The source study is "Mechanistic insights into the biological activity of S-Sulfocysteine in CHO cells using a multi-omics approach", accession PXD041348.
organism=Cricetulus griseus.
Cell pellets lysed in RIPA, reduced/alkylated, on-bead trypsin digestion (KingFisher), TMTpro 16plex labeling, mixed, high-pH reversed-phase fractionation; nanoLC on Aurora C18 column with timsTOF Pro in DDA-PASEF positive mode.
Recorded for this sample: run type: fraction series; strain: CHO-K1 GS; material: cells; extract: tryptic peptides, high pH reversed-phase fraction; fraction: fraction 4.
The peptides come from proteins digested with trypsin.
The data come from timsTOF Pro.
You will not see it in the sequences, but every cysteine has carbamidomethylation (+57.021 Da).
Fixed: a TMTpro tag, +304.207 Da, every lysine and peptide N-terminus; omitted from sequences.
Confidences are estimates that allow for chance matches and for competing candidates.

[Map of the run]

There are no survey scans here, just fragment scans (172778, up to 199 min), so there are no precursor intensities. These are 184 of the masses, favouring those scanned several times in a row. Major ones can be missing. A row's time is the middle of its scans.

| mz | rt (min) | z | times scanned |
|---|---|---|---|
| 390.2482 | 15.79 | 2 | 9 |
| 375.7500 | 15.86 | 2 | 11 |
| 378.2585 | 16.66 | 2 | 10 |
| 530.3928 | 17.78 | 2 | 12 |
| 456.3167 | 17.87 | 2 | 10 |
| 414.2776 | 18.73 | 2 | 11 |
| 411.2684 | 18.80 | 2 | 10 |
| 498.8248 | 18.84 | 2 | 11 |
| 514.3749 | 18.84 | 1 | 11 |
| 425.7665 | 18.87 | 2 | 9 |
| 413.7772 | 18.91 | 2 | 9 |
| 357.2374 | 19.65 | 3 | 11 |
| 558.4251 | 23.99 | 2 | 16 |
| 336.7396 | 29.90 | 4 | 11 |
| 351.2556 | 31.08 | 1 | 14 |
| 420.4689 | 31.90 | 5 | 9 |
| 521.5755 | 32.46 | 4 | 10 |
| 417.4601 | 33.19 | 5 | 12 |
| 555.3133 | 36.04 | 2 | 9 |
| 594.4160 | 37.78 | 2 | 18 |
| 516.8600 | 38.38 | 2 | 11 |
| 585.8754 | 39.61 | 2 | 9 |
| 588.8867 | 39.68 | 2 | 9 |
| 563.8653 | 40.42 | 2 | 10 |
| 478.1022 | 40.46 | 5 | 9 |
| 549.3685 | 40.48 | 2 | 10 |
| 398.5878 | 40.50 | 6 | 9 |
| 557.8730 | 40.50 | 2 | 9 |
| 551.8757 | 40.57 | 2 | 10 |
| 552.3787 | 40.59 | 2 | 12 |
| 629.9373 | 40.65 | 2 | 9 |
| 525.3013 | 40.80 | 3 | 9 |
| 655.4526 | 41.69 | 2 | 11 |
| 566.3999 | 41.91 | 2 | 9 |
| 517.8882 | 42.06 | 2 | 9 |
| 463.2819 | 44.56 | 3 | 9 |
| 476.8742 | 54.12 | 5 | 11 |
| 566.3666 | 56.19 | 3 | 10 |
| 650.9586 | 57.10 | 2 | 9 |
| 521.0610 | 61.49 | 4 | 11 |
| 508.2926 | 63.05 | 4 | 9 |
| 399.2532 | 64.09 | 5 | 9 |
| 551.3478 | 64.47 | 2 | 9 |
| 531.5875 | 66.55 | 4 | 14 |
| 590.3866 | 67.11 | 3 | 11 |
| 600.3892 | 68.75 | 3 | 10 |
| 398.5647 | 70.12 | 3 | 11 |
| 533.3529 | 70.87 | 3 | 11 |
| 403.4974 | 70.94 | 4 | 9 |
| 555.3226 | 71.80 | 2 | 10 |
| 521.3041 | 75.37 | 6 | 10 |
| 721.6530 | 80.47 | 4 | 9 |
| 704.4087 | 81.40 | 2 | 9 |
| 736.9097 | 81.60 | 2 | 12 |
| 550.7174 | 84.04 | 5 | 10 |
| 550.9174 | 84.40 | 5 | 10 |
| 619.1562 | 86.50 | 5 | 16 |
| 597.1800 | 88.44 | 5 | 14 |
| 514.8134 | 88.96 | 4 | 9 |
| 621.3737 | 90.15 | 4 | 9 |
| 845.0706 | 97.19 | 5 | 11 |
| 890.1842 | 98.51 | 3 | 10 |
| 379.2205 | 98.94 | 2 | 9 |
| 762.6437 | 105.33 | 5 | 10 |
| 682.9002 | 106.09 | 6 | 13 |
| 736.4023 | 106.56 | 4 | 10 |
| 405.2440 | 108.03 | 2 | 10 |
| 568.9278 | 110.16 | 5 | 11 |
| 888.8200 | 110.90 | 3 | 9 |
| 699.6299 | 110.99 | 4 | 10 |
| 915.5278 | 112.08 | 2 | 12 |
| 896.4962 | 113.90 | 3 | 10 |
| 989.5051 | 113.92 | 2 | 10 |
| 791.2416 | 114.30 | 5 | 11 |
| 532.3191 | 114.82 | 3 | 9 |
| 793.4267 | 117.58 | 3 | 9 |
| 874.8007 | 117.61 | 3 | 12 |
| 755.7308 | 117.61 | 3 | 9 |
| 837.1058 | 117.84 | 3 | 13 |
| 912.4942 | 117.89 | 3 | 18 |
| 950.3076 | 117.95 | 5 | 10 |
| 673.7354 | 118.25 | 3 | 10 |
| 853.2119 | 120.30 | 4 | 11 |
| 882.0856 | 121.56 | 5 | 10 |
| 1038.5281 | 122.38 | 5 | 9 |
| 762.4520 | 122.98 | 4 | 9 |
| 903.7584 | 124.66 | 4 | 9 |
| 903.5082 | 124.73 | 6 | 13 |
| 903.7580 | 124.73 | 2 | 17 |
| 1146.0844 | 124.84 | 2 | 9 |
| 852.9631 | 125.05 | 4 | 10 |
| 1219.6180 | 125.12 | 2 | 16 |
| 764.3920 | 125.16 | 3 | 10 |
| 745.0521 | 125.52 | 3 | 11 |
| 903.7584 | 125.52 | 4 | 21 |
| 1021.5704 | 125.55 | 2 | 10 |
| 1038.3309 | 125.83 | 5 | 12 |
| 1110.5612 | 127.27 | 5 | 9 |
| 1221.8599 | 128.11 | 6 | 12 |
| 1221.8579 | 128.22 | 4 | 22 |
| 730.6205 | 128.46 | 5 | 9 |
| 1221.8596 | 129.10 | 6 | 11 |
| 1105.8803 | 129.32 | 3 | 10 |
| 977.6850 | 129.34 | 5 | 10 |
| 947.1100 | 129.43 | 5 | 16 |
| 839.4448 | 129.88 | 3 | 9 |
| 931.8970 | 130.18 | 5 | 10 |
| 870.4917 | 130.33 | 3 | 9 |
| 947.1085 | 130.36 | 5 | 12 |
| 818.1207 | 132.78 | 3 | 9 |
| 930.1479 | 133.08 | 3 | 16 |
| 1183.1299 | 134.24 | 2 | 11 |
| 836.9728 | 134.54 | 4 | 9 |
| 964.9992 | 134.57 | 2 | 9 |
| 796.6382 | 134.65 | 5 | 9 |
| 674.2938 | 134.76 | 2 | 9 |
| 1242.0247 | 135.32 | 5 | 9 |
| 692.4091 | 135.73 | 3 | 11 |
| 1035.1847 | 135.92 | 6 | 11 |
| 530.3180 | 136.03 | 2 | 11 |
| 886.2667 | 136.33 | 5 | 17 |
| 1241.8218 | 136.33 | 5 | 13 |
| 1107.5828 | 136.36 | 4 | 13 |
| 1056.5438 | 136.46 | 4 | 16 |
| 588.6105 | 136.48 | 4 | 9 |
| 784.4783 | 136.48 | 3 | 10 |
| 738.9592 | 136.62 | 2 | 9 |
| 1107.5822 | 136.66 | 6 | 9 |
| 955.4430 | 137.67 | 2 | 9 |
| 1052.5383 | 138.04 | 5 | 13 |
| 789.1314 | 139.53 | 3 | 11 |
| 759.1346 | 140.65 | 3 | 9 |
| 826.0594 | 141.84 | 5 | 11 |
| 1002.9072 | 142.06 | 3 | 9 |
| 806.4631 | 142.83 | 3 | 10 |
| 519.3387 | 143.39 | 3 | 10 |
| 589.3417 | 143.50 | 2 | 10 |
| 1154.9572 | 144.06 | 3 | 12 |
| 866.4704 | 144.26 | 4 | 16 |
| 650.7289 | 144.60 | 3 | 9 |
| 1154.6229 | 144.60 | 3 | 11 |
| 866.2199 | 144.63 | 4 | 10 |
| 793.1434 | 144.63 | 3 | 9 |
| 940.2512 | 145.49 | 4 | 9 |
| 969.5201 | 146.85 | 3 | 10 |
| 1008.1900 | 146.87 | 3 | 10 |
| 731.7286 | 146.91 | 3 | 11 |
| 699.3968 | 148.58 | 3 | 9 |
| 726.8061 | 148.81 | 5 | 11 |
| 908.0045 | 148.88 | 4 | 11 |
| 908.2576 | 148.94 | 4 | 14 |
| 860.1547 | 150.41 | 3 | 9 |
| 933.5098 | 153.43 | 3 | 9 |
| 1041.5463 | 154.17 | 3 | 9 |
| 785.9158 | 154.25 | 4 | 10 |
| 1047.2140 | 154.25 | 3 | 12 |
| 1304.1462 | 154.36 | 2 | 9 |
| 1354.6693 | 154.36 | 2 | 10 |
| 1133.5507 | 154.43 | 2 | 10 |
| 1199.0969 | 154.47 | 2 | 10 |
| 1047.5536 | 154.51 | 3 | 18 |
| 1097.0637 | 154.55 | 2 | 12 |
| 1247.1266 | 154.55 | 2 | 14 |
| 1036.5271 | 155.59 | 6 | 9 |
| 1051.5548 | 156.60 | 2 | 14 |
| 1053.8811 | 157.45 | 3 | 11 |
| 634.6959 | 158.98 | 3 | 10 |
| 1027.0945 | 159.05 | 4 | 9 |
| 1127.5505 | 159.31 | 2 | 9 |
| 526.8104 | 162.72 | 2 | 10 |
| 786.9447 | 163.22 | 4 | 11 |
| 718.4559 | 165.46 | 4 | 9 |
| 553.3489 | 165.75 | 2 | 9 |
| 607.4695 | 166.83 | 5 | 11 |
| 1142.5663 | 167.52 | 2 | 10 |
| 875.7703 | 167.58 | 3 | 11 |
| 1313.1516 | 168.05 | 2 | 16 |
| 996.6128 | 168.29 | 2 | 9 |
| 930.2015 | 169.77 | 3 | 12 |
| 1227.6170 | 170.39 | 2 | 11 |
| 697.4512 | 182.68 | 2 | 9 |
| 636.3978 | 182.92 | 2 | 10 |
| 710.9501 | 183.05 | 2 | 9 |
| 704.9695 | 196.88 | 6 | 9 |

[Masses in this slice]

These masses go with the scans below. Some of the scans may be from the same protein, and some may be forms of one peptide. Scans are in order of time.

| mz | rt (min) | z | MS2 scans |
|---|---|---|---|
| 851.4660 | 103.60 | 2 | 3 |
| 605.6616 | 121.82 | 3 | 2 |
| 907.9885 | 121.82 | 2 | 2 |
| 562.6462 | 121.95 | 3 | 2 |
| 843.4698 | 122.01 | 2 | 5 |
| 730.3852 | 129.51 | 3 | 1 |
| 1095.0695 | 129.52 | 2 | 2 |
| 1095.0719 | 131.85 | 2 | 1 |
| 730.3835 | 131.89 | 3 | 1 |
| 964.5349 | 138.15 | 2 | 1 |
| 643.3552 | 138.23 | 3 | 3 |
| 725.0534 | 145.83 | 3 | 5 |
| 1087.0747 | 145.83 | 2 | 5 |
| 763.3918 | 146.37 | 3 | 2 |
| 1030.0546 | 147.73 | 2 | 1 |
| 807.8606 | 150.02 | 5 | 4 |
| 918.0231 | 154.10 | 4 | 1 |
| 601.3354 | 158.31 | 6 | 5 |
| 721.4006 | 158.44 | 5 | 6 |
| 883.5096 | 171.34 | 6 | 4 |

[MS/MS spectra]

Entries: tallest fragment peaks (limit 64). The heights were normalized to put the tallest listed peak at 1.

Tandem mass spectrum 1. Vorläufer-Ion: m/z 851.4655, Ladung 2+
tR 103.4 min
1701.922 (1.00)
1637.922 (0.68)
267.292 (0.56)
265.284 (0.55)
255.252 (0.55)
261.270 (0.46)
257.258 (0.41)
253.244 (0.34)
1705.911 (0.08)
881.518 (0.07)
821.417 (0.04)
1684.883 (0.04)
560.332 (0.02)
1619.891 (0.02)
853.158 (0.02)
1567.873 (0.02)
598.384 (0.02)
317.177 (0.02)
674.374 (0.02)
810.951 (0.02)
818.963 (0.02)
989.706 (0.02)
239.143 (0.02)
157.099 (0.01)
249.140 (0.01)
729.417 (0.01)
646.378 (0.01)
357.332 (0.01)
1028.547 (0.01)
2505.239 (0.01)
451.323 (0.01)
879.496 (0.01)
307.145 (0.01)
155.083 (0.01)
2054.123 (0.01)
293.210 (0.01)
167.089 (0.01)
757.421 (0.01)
Sequence: PSANM[+15.9949]PWFK
Posterior probability: 0.90
From: Elongation factor 1-alpha 1 (EEF1A1, P62629)
Identified fragments: {"y2": 598.384, "y4": 881.518, "y5": 1028.547, "b3": 560.332, "b4": 674.374, "a4": 646.378, "precursor": 1701.922}

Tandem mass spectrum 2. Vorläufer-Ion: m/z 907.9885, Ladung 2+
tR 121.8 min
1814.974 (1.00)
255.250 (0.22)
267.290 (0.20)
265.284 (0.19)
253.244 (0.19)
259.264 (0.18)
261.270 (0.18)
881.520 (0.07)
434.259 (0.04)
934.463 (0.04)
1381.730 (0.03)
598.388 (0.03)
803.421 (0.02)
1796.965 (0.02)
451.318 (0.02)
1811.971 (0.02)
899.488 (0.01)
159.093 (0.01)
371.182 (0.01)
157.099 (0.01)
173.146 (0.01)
Sequence: EPSANMPWFK
Posterior probability: 0.90
From: Elongation factor 1-alpha 1 (EEF1A1, P62629)
Identified fragments: {"y1": 451.318, "y2": 598.388, "y4": 881.520, "y9": 1381.730, "b1": 434.259, "b5": 803.421, "b6": 934.463, "precursor": 1814.974, "immonium W": 159.093}

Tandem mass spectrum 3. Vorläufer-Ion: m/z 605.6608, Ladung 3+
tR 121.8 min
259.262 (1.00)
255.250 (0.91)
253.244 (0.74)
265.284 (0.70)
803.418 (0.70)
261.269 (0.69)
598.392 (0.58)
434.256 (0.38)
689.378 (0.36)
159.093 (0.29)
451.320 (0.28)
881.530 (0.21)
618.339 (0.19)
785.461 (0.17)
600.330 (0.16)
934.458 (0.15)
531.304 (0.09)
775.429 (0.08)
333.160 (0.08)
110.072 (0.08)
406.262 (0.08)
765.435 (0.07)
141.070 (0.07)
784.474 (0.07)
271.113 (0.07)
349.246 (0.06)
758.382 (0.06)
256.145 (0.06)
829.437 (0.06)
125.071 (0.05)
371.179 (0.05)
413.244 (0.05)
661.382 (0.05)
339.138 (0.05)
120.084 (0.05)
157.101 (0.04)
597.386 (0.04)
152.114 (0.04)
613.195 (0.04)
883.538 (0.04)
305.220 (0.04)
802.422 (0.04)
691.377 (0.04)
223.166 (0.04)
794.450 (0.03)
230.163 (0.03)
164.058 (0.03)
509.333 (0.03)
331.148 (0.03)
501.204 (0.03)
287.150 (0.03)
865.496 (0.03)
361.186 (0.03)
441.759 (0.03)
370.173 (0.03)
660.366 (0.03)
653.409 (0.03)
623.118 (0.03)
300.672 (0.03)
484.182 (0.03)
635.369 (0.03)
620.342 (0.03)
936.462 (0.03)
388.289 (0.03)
Same neutral mass as scan 2, at another charge and at about the same time. Shared peaks include that scan's b1, b5, b6, y1, y2 and y4.
Sequence: EPSANMPWFK
Posterior probability: 0.99
From: Elongation factor 1-alpha 1 (EEF1A1, P62629)
Identified fragments: {"y1": 451.320, "y2": 598.392, "y3": 784.474, "y4": 881.530, "y9++": 691.377, "b1": 434.256, "b2": 531.304, "b3": 618.339, "b4": 689.378, "b5": 803.418, "b6": 934.458, "b3-H2O": 600.330, "a1": 406.262, "a4": 661.382, "a5": 775.429, "int. PSAN": 370.173, "immonium W": 159.093}

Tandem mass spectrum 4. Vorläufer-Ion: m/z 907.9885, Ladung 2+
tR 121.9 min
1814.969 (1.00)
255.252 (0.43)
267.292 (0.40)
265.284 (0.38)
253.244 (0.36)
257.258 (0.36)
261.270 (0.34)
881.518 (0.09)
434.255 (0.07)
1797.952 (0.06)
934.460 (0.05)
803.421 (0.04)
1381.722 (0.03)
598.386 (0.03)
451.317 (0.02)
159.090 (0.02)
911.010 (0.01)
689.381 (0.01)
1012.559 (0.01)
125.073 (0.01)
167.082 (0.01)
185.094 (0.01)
The same precursor as scan 2 and at about the same time. Recurring here: scan 2's b1, b5, b6, y1, y2, y4 and y9.
Sequence: EPSANMPWFK
Posterior probability: 0.90
From: Elongation factor 1-alpha 1 (EEF1A1, P62629)
Identified fragments: {"y1": 451.317, "y2": 598.386, "y4": 881.518, "y5": 1012.559, "y9": 1381.722, "b1": 434.255, "b4": 689.381, "b5": 803.421, "b6": 934.460, "precursor": 1814.969, "immonium W": 159.090}

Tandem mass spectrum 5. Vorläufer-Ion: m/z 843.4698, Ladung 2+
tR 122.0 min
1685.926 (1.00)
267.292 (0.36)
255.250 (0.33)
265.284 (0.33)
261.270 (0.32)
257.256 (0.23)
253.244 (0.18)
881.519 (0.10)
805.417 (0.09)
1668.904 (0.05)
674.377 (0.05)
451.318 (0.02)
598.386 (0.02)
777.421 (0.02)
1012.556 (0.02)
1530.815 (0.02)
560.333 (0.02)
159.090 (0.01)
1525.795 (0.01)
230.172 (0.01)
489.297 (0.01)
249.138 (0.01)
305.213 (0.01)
Against scan 1, the neutral mass is about 15.99 Da lighter. The peaks in common include scan 1's b3, b4, y2 and y4. Moved by the same mass: that scan's y5 to 1012.556.
Sequence: PSANMPWFK
Posterior probability: 0.90
From: Elongation factor 1-alpha 1 (EEF1A1, P62629)
Identified fragments: {"y1": 451.318, "y2": 598.386, "y4": 881.519, "y5": 1012.556, "b2": 489.297, "b3": 560.333, "b4": 674.377, "b5": 805.417, "a5": 777.421, "precursor": 1685.926, "immonium W": 159.090, "intact tag": 305.213}

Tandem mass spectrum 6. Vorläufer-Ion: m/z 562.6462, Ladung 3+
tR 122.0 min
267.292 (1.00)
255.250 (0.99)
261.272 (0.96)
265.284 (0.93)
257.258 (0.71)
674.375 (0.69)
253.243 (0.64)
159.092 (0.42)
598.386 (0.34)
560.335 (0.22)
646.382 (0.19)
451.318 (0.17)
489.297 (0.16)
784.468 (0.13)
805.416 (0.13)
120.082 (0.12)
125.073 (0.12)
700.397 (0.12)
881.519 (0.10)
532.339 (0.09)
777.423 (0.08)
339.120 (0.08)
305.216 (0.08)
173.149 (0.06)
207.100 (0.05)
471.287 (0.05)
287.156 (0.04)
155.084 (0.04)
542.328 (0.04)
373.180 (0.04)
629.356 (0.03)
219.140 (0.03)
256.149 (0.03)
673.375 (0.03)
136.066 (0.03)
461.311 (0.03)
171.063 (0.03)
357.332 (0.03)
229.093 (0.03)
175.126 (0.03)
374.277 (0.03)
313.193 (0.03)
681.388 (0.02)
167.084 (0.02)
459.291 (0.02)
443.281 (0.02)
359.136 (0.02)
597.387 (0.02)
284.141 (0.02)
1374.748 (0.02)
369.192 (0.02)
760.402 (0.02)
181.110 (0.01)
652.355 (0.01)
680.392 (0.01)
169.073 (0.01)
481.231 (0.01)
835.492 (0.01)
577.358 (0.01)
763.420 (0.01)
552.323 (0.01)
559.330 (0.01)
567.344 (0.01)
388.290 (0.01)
The same neutral mass as scan 5, in a different charge state and at about the same time. Shared peaks include scan 5's b2, b3, b4, b5, y1, y2 and y4.
Sequence: PSANMPWFK
Posterior probability: 0.99
From: Elongation factor 1-alpha 1 (EEF1A1, P62629)
Identified fragments: {"y1": 451.318, "y2": 598.386, "y3": 784.468, "y4": 881.519, "b2": 489.297, "b3": 560.335, "b4": 674.375, "b5": 805.416, "b2-H2O": 471.287, "b3-H2O": 542.328, "a3": 532.339, "a4": 646.382, "a5": 777.423, "immonium F": 120.082, "immonium W": 159.092}

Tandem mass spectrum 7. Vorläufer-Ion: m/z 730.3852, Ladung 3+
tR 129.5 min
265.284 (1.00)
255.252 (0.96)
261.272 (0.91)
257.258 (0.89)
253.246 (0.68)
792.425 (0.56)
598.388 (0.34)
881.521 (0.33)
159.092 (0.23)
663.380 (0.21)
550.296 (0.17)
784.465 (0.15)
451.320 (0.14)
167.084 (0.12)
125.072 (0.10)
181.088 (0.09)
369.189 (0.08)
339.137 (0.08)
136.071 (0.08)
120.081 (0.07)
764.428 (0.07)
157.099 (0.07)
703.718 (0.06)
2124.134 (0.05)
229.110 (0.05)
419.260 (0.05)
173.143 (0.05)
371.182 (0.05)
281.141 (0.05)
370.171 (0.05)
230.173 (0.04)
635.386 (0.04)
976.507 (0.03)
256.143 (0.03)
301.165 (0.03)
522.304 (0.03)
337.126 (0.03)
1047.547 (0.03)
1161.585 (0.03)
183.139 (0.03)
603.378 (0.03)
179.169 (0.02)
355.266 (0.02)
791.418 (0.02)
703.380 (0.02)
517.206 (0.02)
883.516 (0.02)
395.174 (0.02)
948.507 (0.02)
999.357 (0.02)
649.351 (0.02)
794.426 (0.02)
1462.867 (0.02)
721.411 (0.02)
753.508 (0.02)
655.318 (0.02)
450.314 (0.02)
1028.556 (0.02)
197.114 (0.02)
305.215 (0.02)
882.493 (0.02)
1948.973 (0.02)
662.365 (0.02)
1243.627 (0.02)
Compared with scan 1, the neutral mass is about 487.22 Da heavier. Recurring here: that scan's y2, y4 and y5. Shifted by that mass: scan 1's b3 to 1047.547 (b7 here), b4 to 1161.585 (b8 here).
Sequence: NMLEPSANM[+15.9949]PWFK
Posterior probability: 0.99
From: Elongation factor 1-alpha 1 (EEF1A1, P62629)
Identified fragments: {"y1": 451.320, "y2": 598.388, "y3": 784.465, "y4": 881.521, "y5": 1028.556, "b1": 419.260, "b2": 550.296, "b3": 663.380, "b4": 792.425, "b6": 976.507, "b7": 1047.547, "b8": 1161.585, "a2": 522.304, "a3": 635.386, "a4": 764.428, "int. PSAN": 370.171, "int. PSANM[+15.9949]": 517.206, "immonium F": 120.081, "immonium W": 159.092, "intact tag": 305.215}

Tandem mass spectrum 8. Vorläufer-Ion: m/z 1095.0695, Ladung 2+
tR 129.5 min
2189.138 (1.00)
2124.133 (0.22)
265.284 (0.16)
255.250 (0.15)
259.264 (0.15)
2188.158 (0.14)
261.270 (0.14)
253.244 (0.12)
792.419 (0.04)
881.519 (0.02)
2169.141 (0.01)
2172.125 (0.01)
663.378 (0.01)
The same neutral mass as scan 7, in a different charge state and at about the same time. The peaks in common include that scan's b3, b4 and y4.
Sequence: NMLEPSANM[+15.9949]PWFK
Posterior probability: 0.90
From: Elongation factor 1-alpha 1 (EEF1A1, P62629)
Identified fragments: {"y4": 881.519, "b3": 663.378, "b4": 792.419, "precursor": 2189.138}

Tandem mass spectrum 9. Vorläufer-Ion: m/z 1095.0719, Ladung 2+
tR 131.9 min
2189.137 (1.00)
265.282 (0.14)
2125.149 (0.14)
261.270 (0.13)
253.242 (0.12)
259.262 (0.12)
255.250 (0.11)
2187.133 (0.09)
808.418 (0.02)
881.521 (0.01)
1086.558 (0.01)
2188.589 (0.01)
Sequence: NM[+15.9949]LEPSANMPWFK
Posterior probability: 0.55
Could also be: NMLEPSANM[+15.9949]PWFK (0.05)
From: Elongation factor 1-alpha 1 (EEF1A1, P62629), if the peptide is right
Identified fragments for the leading candidate: {"y4": 881.521, "b4": 808.418, "precursor-NH3++": 1086.558, "precursor": 2189.137}

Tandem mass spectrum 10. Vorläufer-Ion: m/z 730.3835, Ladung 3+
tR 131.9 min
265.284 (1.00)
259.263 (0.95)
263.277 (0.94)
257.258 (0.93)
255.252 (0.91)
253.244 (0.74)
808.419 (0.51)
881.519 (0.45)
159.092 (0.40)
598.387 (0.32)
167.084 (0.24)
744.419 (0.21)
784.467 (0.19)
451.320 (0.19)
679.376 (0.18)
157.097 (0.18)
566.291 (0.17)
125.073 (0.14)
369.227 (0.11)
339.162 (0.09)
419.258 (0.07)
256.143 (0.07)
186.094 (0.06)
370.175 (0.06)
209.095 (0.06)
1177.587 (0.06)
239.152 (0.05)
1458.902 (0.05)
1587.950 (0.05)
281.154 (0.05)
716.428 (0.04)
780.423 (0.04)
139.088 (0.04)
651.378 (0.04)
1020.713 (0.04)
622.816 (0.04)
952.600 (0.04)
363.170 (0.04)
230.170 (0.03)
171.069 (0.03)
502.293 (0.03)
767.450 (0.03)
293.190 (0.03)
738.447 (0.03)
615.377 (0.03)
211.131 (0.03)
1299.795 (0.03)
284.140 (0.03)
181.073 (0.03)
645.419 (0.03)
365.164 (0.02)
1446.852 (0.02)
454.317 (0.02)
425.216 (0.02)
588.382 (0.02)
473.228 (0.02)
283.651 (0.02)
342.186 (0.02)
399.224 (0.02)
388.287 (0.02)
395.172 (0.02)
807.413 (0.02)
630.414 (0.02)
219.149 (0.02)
The same precursor as scan 7, but 2 min later. A modification may sit on another residue here, which would move the fragments between the two sites. Shared peaks include that scan's b1, y1, y2, y3 and y4.
Sequence: NM[+15.9949]LEPSANMPWFK
Posterior probability: 0.99
From: Elongation factor 1-alpha 1 (EEF1A1, P62629)
Identified fragments: {"y1": 451.320, "y2": 598.387, "y3": 784.467, "y4": 881.519, "b1": 419.258, "b2": 566.291, "b3": 679.376, "b4": 808.419, "b8": 1177.587, "b2-CH4SO": 502.293, "b3-CH4SO": 615.377, "b4-CH4SO": 744.419, "a3": 651.378, "a4": 780.423, "int. PSAN": 370.175, "immonium W": 159.092}

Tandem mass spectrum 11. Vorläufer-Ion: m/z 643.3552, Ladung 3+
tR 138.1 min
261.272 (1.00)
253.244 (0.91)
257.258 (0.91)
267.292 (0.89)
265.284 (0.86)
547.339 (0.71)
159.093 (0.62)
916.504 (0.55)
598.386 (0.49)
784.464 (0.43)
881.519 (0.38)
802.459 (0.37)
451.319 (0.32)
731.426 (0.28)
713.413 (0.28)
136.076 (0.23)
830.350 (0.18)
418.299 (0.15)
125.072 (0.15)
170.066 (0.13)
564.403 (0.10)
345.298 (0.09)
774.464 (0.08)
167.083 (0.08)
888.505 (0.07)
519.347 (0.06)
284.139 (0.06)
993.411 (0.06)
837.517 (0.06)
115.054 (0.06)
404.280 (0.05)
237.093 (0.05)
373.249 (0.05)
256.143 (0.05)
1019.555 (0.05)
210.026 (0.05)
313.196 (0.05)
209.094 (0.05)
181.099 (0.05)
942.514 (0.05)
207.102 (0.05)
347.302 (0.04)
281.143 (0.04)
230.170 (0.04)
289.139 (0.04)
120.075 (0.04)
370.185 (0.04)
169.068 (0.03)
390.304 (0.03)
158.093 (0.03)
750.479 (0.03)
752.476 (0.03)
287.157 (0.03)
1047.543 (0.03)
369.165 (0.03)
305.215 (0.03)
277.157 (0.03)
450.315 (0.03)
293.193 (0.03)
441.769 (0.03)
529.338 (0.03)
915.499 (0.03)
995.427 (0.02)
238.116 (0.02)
Compared with scan 2, the neutral mass is about 113.08 Da heavier. Recurring here: scan 2's y1, y2 and y4. Moved by the same mass: scan 2's b1 to 547.339 (b2 here), b5 to 916.504 (b6 here), b6 to 1047.543 (b7 here).
Sequence: LEPSANMPWFK
Posterior probability: 0.99
From: Elongation factor 1-alpha 1 (EEF1A1, P62629)
Identified fragments: {"y1": 451.319, "y2": 598.386, "y3": 784.464, "y4": 881.519, "b1": 418.299, "b2": 547.339, "b4": 731.426, "b5": 802.459, "b6": 916.504, "b7": 1047.543, "b4-H2O": 713.413, "a1": 390.304, "a2": 519.347, "a5": 774.464, "a6": 888.505, "a7": 1019.555, "immonium W": 159.093, "intact tag": 305.215}

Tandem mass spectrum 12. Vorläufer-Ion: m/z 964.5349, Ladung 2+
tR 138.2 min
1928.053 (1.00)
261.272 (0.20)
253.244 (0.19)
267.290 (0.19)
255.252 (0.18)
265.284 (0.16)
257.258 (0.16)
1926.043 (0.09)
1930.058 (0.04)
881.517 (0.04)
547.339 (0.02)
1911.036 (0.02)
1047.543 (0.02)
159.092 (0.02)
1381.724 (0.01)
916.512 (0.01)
Same neutral mass as scan 11, at another charge and at about the same time. Recurring here: that scan's b2, b7 and y4.
Sequence: LEPSANMPWFK
Posterior probability: 0.90
From: Elongation factor 1-alpha 1 (EEF1A1, P62629)
Identified fragments: {"y4": 881.517, "y9": 1381.724, "b2": 547.339, "b7": 1047.543, "precursor": 1928.053, "immonium W": 159.092}

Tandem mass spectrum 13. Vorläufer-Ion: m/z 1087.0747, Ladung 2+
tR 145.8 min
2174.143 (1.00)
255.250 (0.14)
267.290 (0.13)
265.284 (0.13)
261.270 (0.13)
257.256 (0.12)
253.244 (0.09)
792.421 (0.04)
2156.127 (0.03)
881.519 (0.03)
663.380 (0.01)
Relative to scan 8, this peptide measures about 15.99 Da lighter. Recurring here: scan 8's b3, b4 and y4.
Sequence: NMLEPSANMPWFK
Posterior probability: 0.85
From: Elongation factor 1-alpha 1 (EEF1A1, P62629)
Identified fragments: {"y4": 881.519, "b3": 663.380, "b4": 792.421}

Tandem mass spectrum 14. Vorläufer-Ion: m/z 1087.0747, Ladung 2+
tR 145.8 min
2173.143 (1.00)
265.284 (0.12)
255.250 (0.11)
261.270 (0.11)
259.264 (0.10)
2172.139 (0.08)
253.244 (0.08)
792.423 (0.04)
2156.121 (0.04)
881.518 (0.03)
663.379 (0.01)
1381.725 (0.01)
Same precursor as scan 13 and at about the same time. Shared peaks include scan 13's b3, b4 and y4.
Sequence: NMLEPSANMPWFK
Posterior probability: 0.85
From: Elongation factor 1-alpha 1 (EEF1A1, P62629)
Identified fragments: {"y4": 881.518, "y9": 1381.725, "b3": 663.379, "b4": 792.423, "precursor": 2173.143}

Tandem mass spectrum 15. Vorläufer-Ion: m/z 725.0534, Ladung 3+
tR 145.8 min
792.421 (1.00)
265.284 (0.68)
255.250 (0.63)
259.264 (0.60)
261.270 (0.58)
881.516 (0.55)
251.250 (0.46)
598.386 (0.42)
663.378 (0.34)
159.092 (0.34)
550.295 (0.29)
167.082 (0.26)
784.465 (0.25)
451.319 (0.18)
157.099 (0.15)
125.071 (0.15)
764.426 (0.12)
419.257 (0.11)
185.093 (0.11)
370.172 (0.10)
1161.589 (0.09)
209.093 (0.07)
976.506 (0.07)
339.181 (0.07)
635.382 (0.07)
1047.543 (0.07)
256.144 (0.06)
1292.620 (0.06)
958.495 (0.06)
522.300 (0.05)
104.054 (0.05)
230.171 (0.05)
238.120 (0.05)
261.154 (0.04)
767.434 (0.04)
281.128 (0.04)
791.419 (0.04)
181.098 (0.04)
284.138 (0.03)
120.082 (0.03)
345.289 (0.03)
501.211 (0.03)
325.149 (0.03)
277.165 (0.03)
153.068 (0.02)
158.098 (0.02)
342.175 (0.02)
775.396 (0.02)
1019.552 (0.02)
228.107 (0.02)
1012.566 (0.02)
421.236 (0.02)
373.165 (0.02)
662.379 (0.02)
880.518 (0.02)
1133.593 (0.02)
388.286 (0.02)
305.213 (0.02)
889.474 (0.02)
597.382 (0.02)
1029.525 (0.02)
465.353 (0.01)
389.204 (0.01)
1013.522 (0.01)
Same neutral mass as scan 13, at another charge and at about the same time. The peaks in common include that scan's b3, b4 and y4.
Sequence: NMLEPSANMPWFK
Posterior probability: 0.99
From: Elongation factor 1-alpha 1 (EEF1A1, P62629)
Identified fragments: {"y1": 451.319, "y2": 598.386, "y3": 784.465, "y4": 881.516, "y5": 1012.566, "b1": 419.257, "b2": 550.295, "b3": 663.378, "b4": 792.421, "b5": 889.474, "b6": 976.506, "b7": 1047.543, "b8": 1161.589, "b9": 1292.620, "y3-NH3": 767.434, "b4-NH3": 775.396, "b6-H2O": 958.495, "b7-H2O": 1029.525, "a2": 522.300, "a3": 635.382, "a4": 764.426, "a7": 1019.552, "a8": 1133.593, "int. PS-H2O": 167.082, "int. PS": 185.093, "int. PW-CO": 256.144, "int. PW": 284.138, "int. PSAN": 370.172, "int. PSANM": 501.211, "immonium M": 104.054, "immonium F": 120.082, "immonium W": 159.092, "intact tag": 305.213}

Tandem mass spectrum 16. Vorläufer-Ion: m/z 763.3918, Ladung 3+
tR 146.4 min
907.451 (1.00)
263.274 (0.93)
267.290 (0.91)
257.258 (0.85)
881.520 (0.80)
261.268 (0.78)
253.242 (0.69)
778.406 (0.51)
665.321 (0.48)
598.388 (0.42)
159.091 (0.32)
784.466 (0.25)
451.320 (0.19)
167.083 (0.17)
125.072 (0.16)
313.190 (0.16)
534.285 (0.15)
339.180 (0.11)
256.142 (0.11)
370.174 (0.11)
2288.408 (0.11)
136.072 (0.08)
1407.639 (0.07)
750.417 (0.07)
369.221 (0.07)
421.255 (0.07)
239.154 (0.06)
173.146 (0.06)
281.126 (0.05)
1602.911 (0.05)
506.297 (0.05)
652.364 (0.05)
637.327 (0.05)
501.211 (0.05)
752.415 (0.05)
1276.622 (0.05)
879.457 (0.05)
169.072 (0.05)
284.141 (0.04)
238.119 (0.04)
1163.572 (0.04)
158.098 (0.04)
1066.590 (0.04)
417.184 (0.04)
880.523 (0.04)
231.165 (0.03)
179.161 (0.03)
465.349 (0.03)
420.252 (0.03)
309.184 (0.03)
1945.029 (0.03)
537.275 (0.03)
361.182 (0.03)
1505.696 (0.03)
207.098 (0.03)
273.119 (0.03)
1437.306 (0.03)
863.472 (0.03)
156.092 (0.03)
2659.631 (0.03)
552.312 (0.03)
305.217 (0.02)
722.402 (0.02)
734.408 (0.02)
Compared with scan 15, this peptide measures about 115.02 Da heavier. Recurring here: that scan's y1, y2, y3 and y4. Moved by the same mass: scan 15's b1 to 534.285 (b2 here), b2 to 665.321 (b3 here), b3 to 778.406 (b4 here), b4 to 907.451 (b5 here), b8 to 1276.622 (b9 here).
Sequence: DNMLEPSANMPWFK
Posterior probability: 0.99
From: Elongation factor 1-alpha 1 (EEF1A1, P62629)
Identified fragments: {"y1": 451.320, "y2": 598.388, "y3": 784.466, "y4": 881.520, "b2": 534.285, "b3": 665.321, "b4": 778.406, "b5": 907.451, "b9": 1276.622, "a3": 637.327, "a4": 750.417, "a5": 879.457, "int. SAN": 273.119, "int. PSAN": 370.174, "int. PSANM": 501.211, "immonium W": 159.091, "intact tag": 305.217}

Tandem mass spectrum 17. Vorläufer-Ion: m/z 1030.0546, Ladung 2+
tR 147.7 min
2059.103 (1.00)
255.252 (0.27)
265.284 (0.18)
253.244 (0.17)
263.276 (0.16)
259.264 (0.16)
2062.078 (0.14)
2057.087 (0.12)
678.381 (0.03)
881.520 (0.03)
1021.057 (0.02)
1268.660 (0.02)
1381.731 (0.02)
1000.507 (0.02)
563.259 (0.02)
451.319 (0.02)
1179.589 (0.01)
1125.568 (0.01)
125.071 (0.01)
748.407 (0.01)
Relative to scan 14, this peptide measures about 114.04 Da lighter. Shared peaks include that scan's y4 and y9. Moved by the same mass: scan 14's b4 to 678.381 (b3 here).
Sequence: MLEPSANMPWFK
Posterior probability: 0.80
From: Elongation factor 1-alpha 1 (EEF1A1, P62629), if the peptide is right
Identified fragments: {"y1": 451.319, "y4": 881.520, "y9": 1381.731, "b3": 678.381, "precursor-H2O++": 1021.057, "precursor": 2059.103}

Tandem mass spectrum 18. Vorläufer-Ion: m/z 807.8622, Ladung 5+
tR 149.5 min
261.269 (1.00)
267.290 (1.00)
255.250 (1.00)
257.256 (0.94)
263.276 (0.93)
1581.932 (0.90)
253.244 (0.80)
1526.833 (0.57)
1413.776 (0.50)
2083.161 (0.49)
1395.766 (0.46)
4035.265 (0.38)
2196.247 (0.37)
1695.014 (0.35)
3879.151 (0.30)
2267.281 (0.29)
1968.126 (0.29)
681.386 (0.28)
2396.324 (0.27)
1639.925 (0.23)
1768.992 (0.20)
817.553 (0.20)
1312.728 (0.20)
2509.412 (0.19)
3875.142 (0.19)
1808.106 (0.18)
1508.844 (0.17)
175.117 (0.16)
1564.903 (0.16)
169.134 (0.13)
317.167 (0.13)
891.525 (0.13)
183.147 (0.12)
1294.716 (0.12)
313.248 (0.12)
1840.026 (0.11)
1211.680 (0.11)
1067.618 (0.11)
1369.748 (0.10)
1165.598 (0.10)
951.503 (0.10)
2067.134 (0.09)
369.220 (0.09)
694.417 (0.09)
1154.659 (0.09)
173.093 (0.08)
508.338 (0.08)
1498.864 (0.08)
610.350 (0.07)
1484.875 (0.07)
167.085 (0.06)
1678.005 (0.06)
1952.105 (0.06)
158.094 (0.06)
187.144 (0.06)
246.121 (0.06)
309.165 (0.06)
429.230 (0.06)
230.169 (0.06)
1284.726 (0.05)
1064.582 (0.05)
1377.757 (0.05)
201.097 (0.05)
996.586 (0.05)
Sequence: KDGSASGTTLLEALDCILPPTRPTDKPLR
Posterior probability: 0.99
From: Elongation factor 1-alpha 1 (EEF1A1, P62629)
Identified fragments: {"y1": 175.117, "y4": 817.553, "y9++": 694.417, "y10": 1484.875, "y11": 1581.932, "y12": 1695.014, "y13": 1808.106, "y14": 1968.126, "y15": 2083.161, "y16": 2196.247, "y17": 2267.281, "y18": 2396.324, "y19": 2509.412, "b4": 996.586, "b5": 1067.618, "b6": 1154.659, "b7": 1211.680, "b8": 1312.728, "b9": 1413.776, "b10": 1526.833, "b11": 1639.925, "b12": 1768.992, "b13": 1840.026, "y1-NH3": 158.094, "y11-NH3": 1564.903, "y12-NH3": 1678.005, "b8-H2O": 1294.716, "b9-H2O": 1395.766, "b10-H2O": 1508.844, "a8": 1284.726, "a10": 1498.864, "precursor": 4035.265}

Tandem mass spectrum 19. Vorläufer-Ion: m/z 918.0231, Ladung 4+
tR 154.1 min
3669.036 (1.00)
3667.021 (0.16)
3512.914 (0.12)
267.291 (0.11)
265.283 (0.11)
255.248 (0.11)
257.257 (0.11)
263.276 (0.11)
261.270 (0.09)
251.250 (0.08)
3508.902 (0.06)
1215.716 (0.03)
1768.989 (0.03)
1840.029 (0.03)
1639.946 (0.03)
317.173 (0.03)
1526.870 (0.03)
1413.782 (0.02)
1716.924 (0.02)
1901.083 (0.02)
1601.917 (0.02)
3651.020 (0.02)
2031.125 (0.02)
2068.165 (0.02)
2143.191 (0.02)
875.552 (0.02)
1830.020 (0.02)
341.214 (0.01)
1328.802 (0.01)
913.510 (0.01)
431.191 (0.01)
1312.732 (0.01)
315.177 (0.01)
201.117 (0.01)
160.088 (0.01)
Against scan 18, the neutral mass is about 366.21 Da lighter. Shared peaks include scan 18's b8, b9, b11, b12 and b13. Moved by the same mass: scan 18's y11 to 1215.716 (y8 here), y12 to 1328.802 (y9 here), y14 to 1601.917 (y11 here), y15 to 1716.924 (y12 here), y16 to 1830.020 (y13 here).
Sequence: KDGSASGTTLLEALDCILPPTRPTDK
Posterior probability: 0.90
From: Elongation factor 1-alpha 1 (EEF1A1, P62629)
Identified fragments: {"y8": 1215.716, "y9": 1328.802, "y11": 1601.917, "y12": 1716.924, "y13": 1830.020, "y14": 1901.083, "y16": 2143.191, "b8": 1312.732, "b9": 1413.782, "b10": 1526.870, "b11": 1639.946, "b12": 1768.989, "b13": 1840.029, "b15": 2068.165, "precursor-H2O++++": 913.510, "precursor": 3669.036}

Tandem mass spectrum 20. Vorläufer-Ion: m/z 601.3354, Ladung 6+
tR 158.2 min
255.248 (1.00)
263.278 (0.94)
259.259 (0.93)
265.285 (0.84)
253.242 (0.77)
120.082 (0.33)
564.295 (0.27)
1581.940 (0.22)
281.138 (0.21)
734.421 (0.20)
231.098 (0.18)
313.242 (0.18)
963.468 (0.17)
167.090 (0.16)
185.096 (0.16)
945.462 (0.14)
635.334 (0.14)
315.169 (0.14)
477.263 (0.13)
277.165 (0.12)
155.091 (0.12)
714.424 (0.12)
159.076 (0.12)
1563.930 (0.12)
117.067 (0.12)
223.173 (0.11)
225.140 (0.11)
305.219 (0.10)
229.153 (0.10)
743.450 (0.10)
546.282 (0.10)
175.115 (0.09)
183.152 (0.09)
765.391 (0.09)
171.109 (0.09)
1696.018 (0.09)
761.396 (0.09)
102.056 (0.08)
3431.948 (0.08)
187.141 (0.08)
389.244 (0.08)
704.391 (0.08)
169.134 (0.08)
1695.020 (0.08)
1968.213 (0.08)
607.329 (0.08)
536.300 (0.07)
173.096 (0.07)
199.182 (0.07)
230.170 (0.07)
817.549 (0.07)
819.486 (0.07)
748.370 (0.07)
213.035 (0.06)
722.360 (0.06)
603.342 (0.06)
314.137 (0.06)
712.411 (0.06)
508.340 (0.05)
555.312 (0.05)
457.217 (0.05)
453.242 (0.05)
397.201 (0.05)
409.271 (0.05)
Relative to scan 18, the neutral mass is about 432.31 Da lighter. The peaks in common include scan 18's y4, y11 and y12. Moved by the same mass: scan 18's b6 to 722.360 (b5 here).
Sequence: DGSASGTTLLEALDCILPPTRPTDKPLR
Posterior probability: 0.90
From: Elongation factor 1-alpha 1 (EEF1A1, P62629)
Identified fragments: {"y4": 817.549, "y11": 1581.940, "y12": 1695.020, "b2": 477.263, "b3": 564.295, "b4": 635.334, "b5": 722.360, "y11-H2O": 1563.930, "b3-H2O": 546.282, "b8-H2O": 963.468, "a3": 536.300, "immonium E": 102.056, "y12 13C": 1696.018}

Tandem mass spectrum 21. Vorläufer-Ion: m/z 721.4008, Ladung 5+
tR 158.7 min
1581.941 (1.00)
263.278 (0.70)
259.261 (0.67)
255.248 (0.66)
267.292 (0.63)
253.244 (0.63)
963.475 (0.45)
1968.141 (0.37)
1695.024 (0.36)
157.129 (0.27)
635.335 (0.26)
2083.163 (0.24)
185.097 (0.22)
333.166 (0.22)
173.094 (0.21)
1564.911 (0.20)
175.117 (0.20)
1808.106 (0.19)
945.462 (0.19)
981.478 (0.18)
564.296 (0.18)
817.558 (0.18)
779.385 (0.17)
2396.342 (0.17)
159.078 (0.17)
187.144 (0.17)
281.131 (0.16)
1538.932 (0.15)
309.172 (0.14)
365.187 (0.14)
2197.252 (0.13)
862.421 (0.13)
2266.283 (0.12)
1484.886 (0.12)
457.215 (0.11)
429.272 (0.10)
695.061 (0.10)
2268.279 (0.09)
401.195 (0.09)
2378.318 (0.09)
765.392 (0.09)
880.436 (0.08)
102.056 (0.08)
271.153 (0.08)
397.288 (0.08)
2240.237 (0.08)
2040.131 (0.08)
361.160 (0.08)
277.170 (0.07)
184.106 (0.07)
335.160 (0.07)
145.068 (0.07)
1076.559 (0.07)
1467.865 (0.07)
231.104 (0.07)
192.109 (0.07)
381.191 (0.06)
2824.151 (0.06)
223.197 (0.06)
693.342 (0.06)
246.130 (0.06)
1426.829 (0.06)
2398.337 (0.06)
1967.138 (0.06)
Same neutral mass as scan 20, at another charge and at about the same time. Shared peaks include that scan's b3, b4, y4, y11 and y12.
Sequence: DGSASGTTLLEALDCILPPTRPTDKPLR
Posterior probability: 0.99
From: Elongation factor 1-alpha 1 (EEF1A1, P62629)
Identified fragments: {"y1": 175.117, "y4": 817.558, "y10": 1484.886, "y11": 1581.941, "y12": 1695.024, "y13": 1808.106, "y14": 1968.141, "y15": 2083.163, "y15+++": 695.061, "y18": 2396.342, "b3": 564.296, "b4": 635.335, "b6": 779.385, "b7": 880.436, "b8": 981.478, "y10-NH3": 1467.865, "y11-NH3": 1564.911, "y18-H2O": 2378.318, "b7-H2O": 862.421, "b8-H2O": 963.475, "b9-H2O": 1076.559, "int. TTLL": 429.272, "immonium E": 102.056}

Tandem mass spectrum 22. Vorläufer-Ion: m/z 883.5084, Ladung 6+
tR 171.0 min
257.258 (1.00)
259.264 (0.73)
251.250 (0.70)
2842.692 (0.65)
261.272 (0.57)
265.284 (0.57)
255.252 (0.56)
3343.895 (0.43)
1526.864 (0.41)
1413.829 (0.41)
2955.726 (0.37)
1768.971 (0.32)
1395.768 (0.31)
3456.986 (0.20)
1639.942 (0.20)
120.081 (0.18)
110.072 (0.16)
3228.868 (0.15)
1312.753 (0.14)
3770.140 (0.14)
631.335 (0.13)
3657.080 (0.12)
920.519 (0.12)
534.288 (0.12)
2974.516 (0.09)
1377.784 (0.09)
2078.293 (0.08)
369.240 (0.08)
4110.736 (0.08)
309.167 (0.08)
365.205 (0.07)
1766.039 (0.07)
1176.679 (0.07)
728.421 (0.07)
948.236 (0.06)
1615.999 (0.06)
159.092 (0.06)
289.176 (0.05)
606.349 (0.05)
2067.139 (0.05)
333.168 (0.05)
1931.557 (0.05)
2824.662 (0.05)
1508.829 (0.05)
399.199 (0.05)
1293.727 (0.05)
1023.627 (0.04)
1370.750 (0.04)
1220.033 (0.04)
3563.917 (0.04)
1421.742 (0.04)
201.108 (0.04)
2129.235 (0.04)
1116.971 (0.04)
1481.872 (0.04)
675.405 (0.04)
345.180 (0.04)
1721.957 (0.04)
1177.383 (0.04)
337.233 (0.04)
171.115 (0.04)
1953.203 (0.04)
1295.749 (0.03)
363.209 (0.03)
Relative to scan 18, the neutral mass is about 1260.73 Da heavier. Shared peaks include that scan's b8, b10, b11 and b12. Shifted by that mass: scan 18's y4 to 2078.293 (y12 here), y11 to 2842.692 (y19 here), y12 to 2955.726 (y20 here), y14 to 3228.868 (y22 here), y15 to 3343.895 (y23 here).
Sequence: KDGSASGTTLLEALDCILPPTRPTDKPLRLPLQDVYK
Posterior probability: 0.90
From: Elongation factor 1-alpha 1 (EEF1A1, P62629)
Identified fragments: {"y12": 2078.293, "y19": 2842.692, "y19+++": 948.236, "y20": 2955.726, "y21+++": 1023.627, "y22": 3228.868, "y23": 3343.895, "y24": 3456.986, "y25+++": 1176.679, "y26": 3657.080, "y27": 3770.140, "b7++": 606.349, "b8": 1312.753, "b10": 1526.864, "b11": 1639.942, "b12": 1768.971, "b13++": 920.519, "y19-H2O": 2824.662, "b9-H2O": 1395.768, "b10-H2O": 1508.829}

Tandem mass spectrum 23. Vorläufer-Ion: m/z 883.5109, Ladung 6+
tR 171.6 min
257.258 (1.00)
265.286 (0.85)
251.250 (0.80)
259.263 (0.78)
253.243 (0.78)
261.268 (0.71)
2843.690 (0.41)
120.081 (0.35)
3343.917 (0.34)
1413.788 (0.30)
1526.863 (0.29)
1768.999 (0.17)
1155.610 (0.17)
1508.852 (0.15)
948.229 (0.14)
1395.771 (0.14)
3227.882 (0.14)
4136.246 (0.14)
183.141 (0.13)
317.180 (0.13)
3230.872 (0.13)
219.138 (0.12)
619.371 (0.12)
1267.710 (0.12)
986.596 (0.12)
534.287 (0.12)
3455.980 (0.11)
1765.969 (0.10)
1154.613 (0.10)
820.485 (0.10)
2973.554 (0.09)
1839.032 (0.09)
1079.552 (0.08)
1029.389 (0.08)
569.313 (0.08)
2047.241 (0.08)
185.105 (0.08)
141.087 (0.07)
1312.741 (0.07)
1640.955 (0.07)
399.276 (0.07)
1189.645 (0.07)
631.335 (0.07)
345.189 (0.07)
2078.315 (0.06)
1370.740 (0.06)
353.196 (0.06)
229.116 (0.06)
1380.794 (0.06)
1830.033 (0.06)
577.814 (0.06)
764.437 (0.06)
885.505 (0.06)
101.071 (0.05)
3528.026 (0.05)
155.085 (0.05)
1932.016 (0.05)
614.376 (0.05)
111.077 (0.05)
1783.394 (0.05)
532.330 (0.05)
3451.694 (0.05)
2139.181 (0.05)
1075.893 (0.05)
Same precursor as scan 22. Recurring here: scan 22's b8, b10, b12, y12, y19+++ and y23.
Sequence: KDGSASGTTLLEALDCILPPTRPTDKPLRLPLQDVYK
Posterior probability: 0.90
From: Elongation factor 1-alpha 1 (EEF1A1, P62629)
Identified fragments: {"y2": 614.376, "y12": 2078.315, "y19+++": 948.229, "y23": 3343.917, "y25": 3528.026, "b8": 1312.741, "b9": 1413.788, "b10": 1526.863, "b11++": 820.485, "b12": 1768.999, "b6-NH3++": 569.313, "b9-H2O": 1395.771, "b10-H2O": 1508.852, "b19-NH3++": 1267.710, "immonium Q": 101.071}

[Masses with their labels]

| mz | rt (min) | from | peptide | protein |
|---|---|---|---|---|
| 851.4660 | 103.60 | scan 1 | PSANM[+15.9949]PWFK | EEF1A1 |
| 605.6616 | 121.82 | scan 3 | EPSANMPWFK | EEF1A1 |
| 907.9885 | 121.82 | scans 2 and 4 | EPSANMPWFK | EEF1A1 |
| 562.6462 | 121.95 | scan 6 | PSANMPWFK | EEF1A1 |
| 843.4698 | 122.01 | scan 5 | PSANMPWFK | EEF1A1 |
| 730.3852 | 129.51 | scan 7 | NMLEPSANM[+15.9949]PWFK | EEF1A1 |
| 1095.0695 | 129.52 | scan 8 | NMLEPSANM[+15.9949]PWFK | EEF1A1 |
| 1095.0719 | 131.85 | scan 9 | NM[+15.9949]LEPSANMPWFK (uncertain) | EEF1A1, if the peptide is right |
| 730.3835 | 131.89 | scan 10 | NM[+15.9949]LEPSANMPWFK | EEF1A1 |
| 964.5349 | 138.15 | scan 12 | LEPSANMPWFK | EEF1A1 |
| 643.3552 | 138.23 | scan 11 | LEPSANMPWFK | EEF1A1 |
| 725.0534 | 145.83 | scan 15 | NMLEPSANMPWFK | EEF1A1 |
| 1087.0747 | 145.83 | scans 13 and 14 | NMLEPSANMPWFK | EEF1A1 |
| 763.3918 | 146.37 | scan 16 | DNMLEPSANMPWFK | EEF1A1 |
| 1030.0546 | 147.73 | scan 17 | MLEPSANMPWFK (uncertain) | EEF1A1, if the peptide is right |
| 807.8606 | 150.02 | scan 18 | KDGSASGTTLLEALDCILPPTRPTDKPLR | EEF1A1 |
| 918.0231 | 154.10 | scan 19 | KDGSASGTTLLEALDCILPPTRPTDK | EEF1A1 |
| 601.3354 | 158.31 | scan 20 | DGSASGTTLLEALDCILPPTRPTDKPLR | EEF1A1 |
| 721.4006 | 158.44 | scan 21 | DGSASGTTLLEALDCILPPTRPTDKPLR | EEF1A1 |
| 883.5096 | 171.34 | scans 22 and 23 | KDGSASGTTLLEALDCILPPTRPTDKPLRLPLQDVYK | EEF1A1 |

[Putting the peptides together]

- Scans 1, 2, 3, 4, 5, 6, 7, 8, 10, 11, 12, 13, 14, 15, 16, 18, 19, 20, 21, 22 and 23: 9 peptides of Elongation factor 1-alpha 1 (EEF1A1, P62629). These scans cover residues 199-212 and 219-255 of its 462 residues. Scans 9 and 17 may belong here too.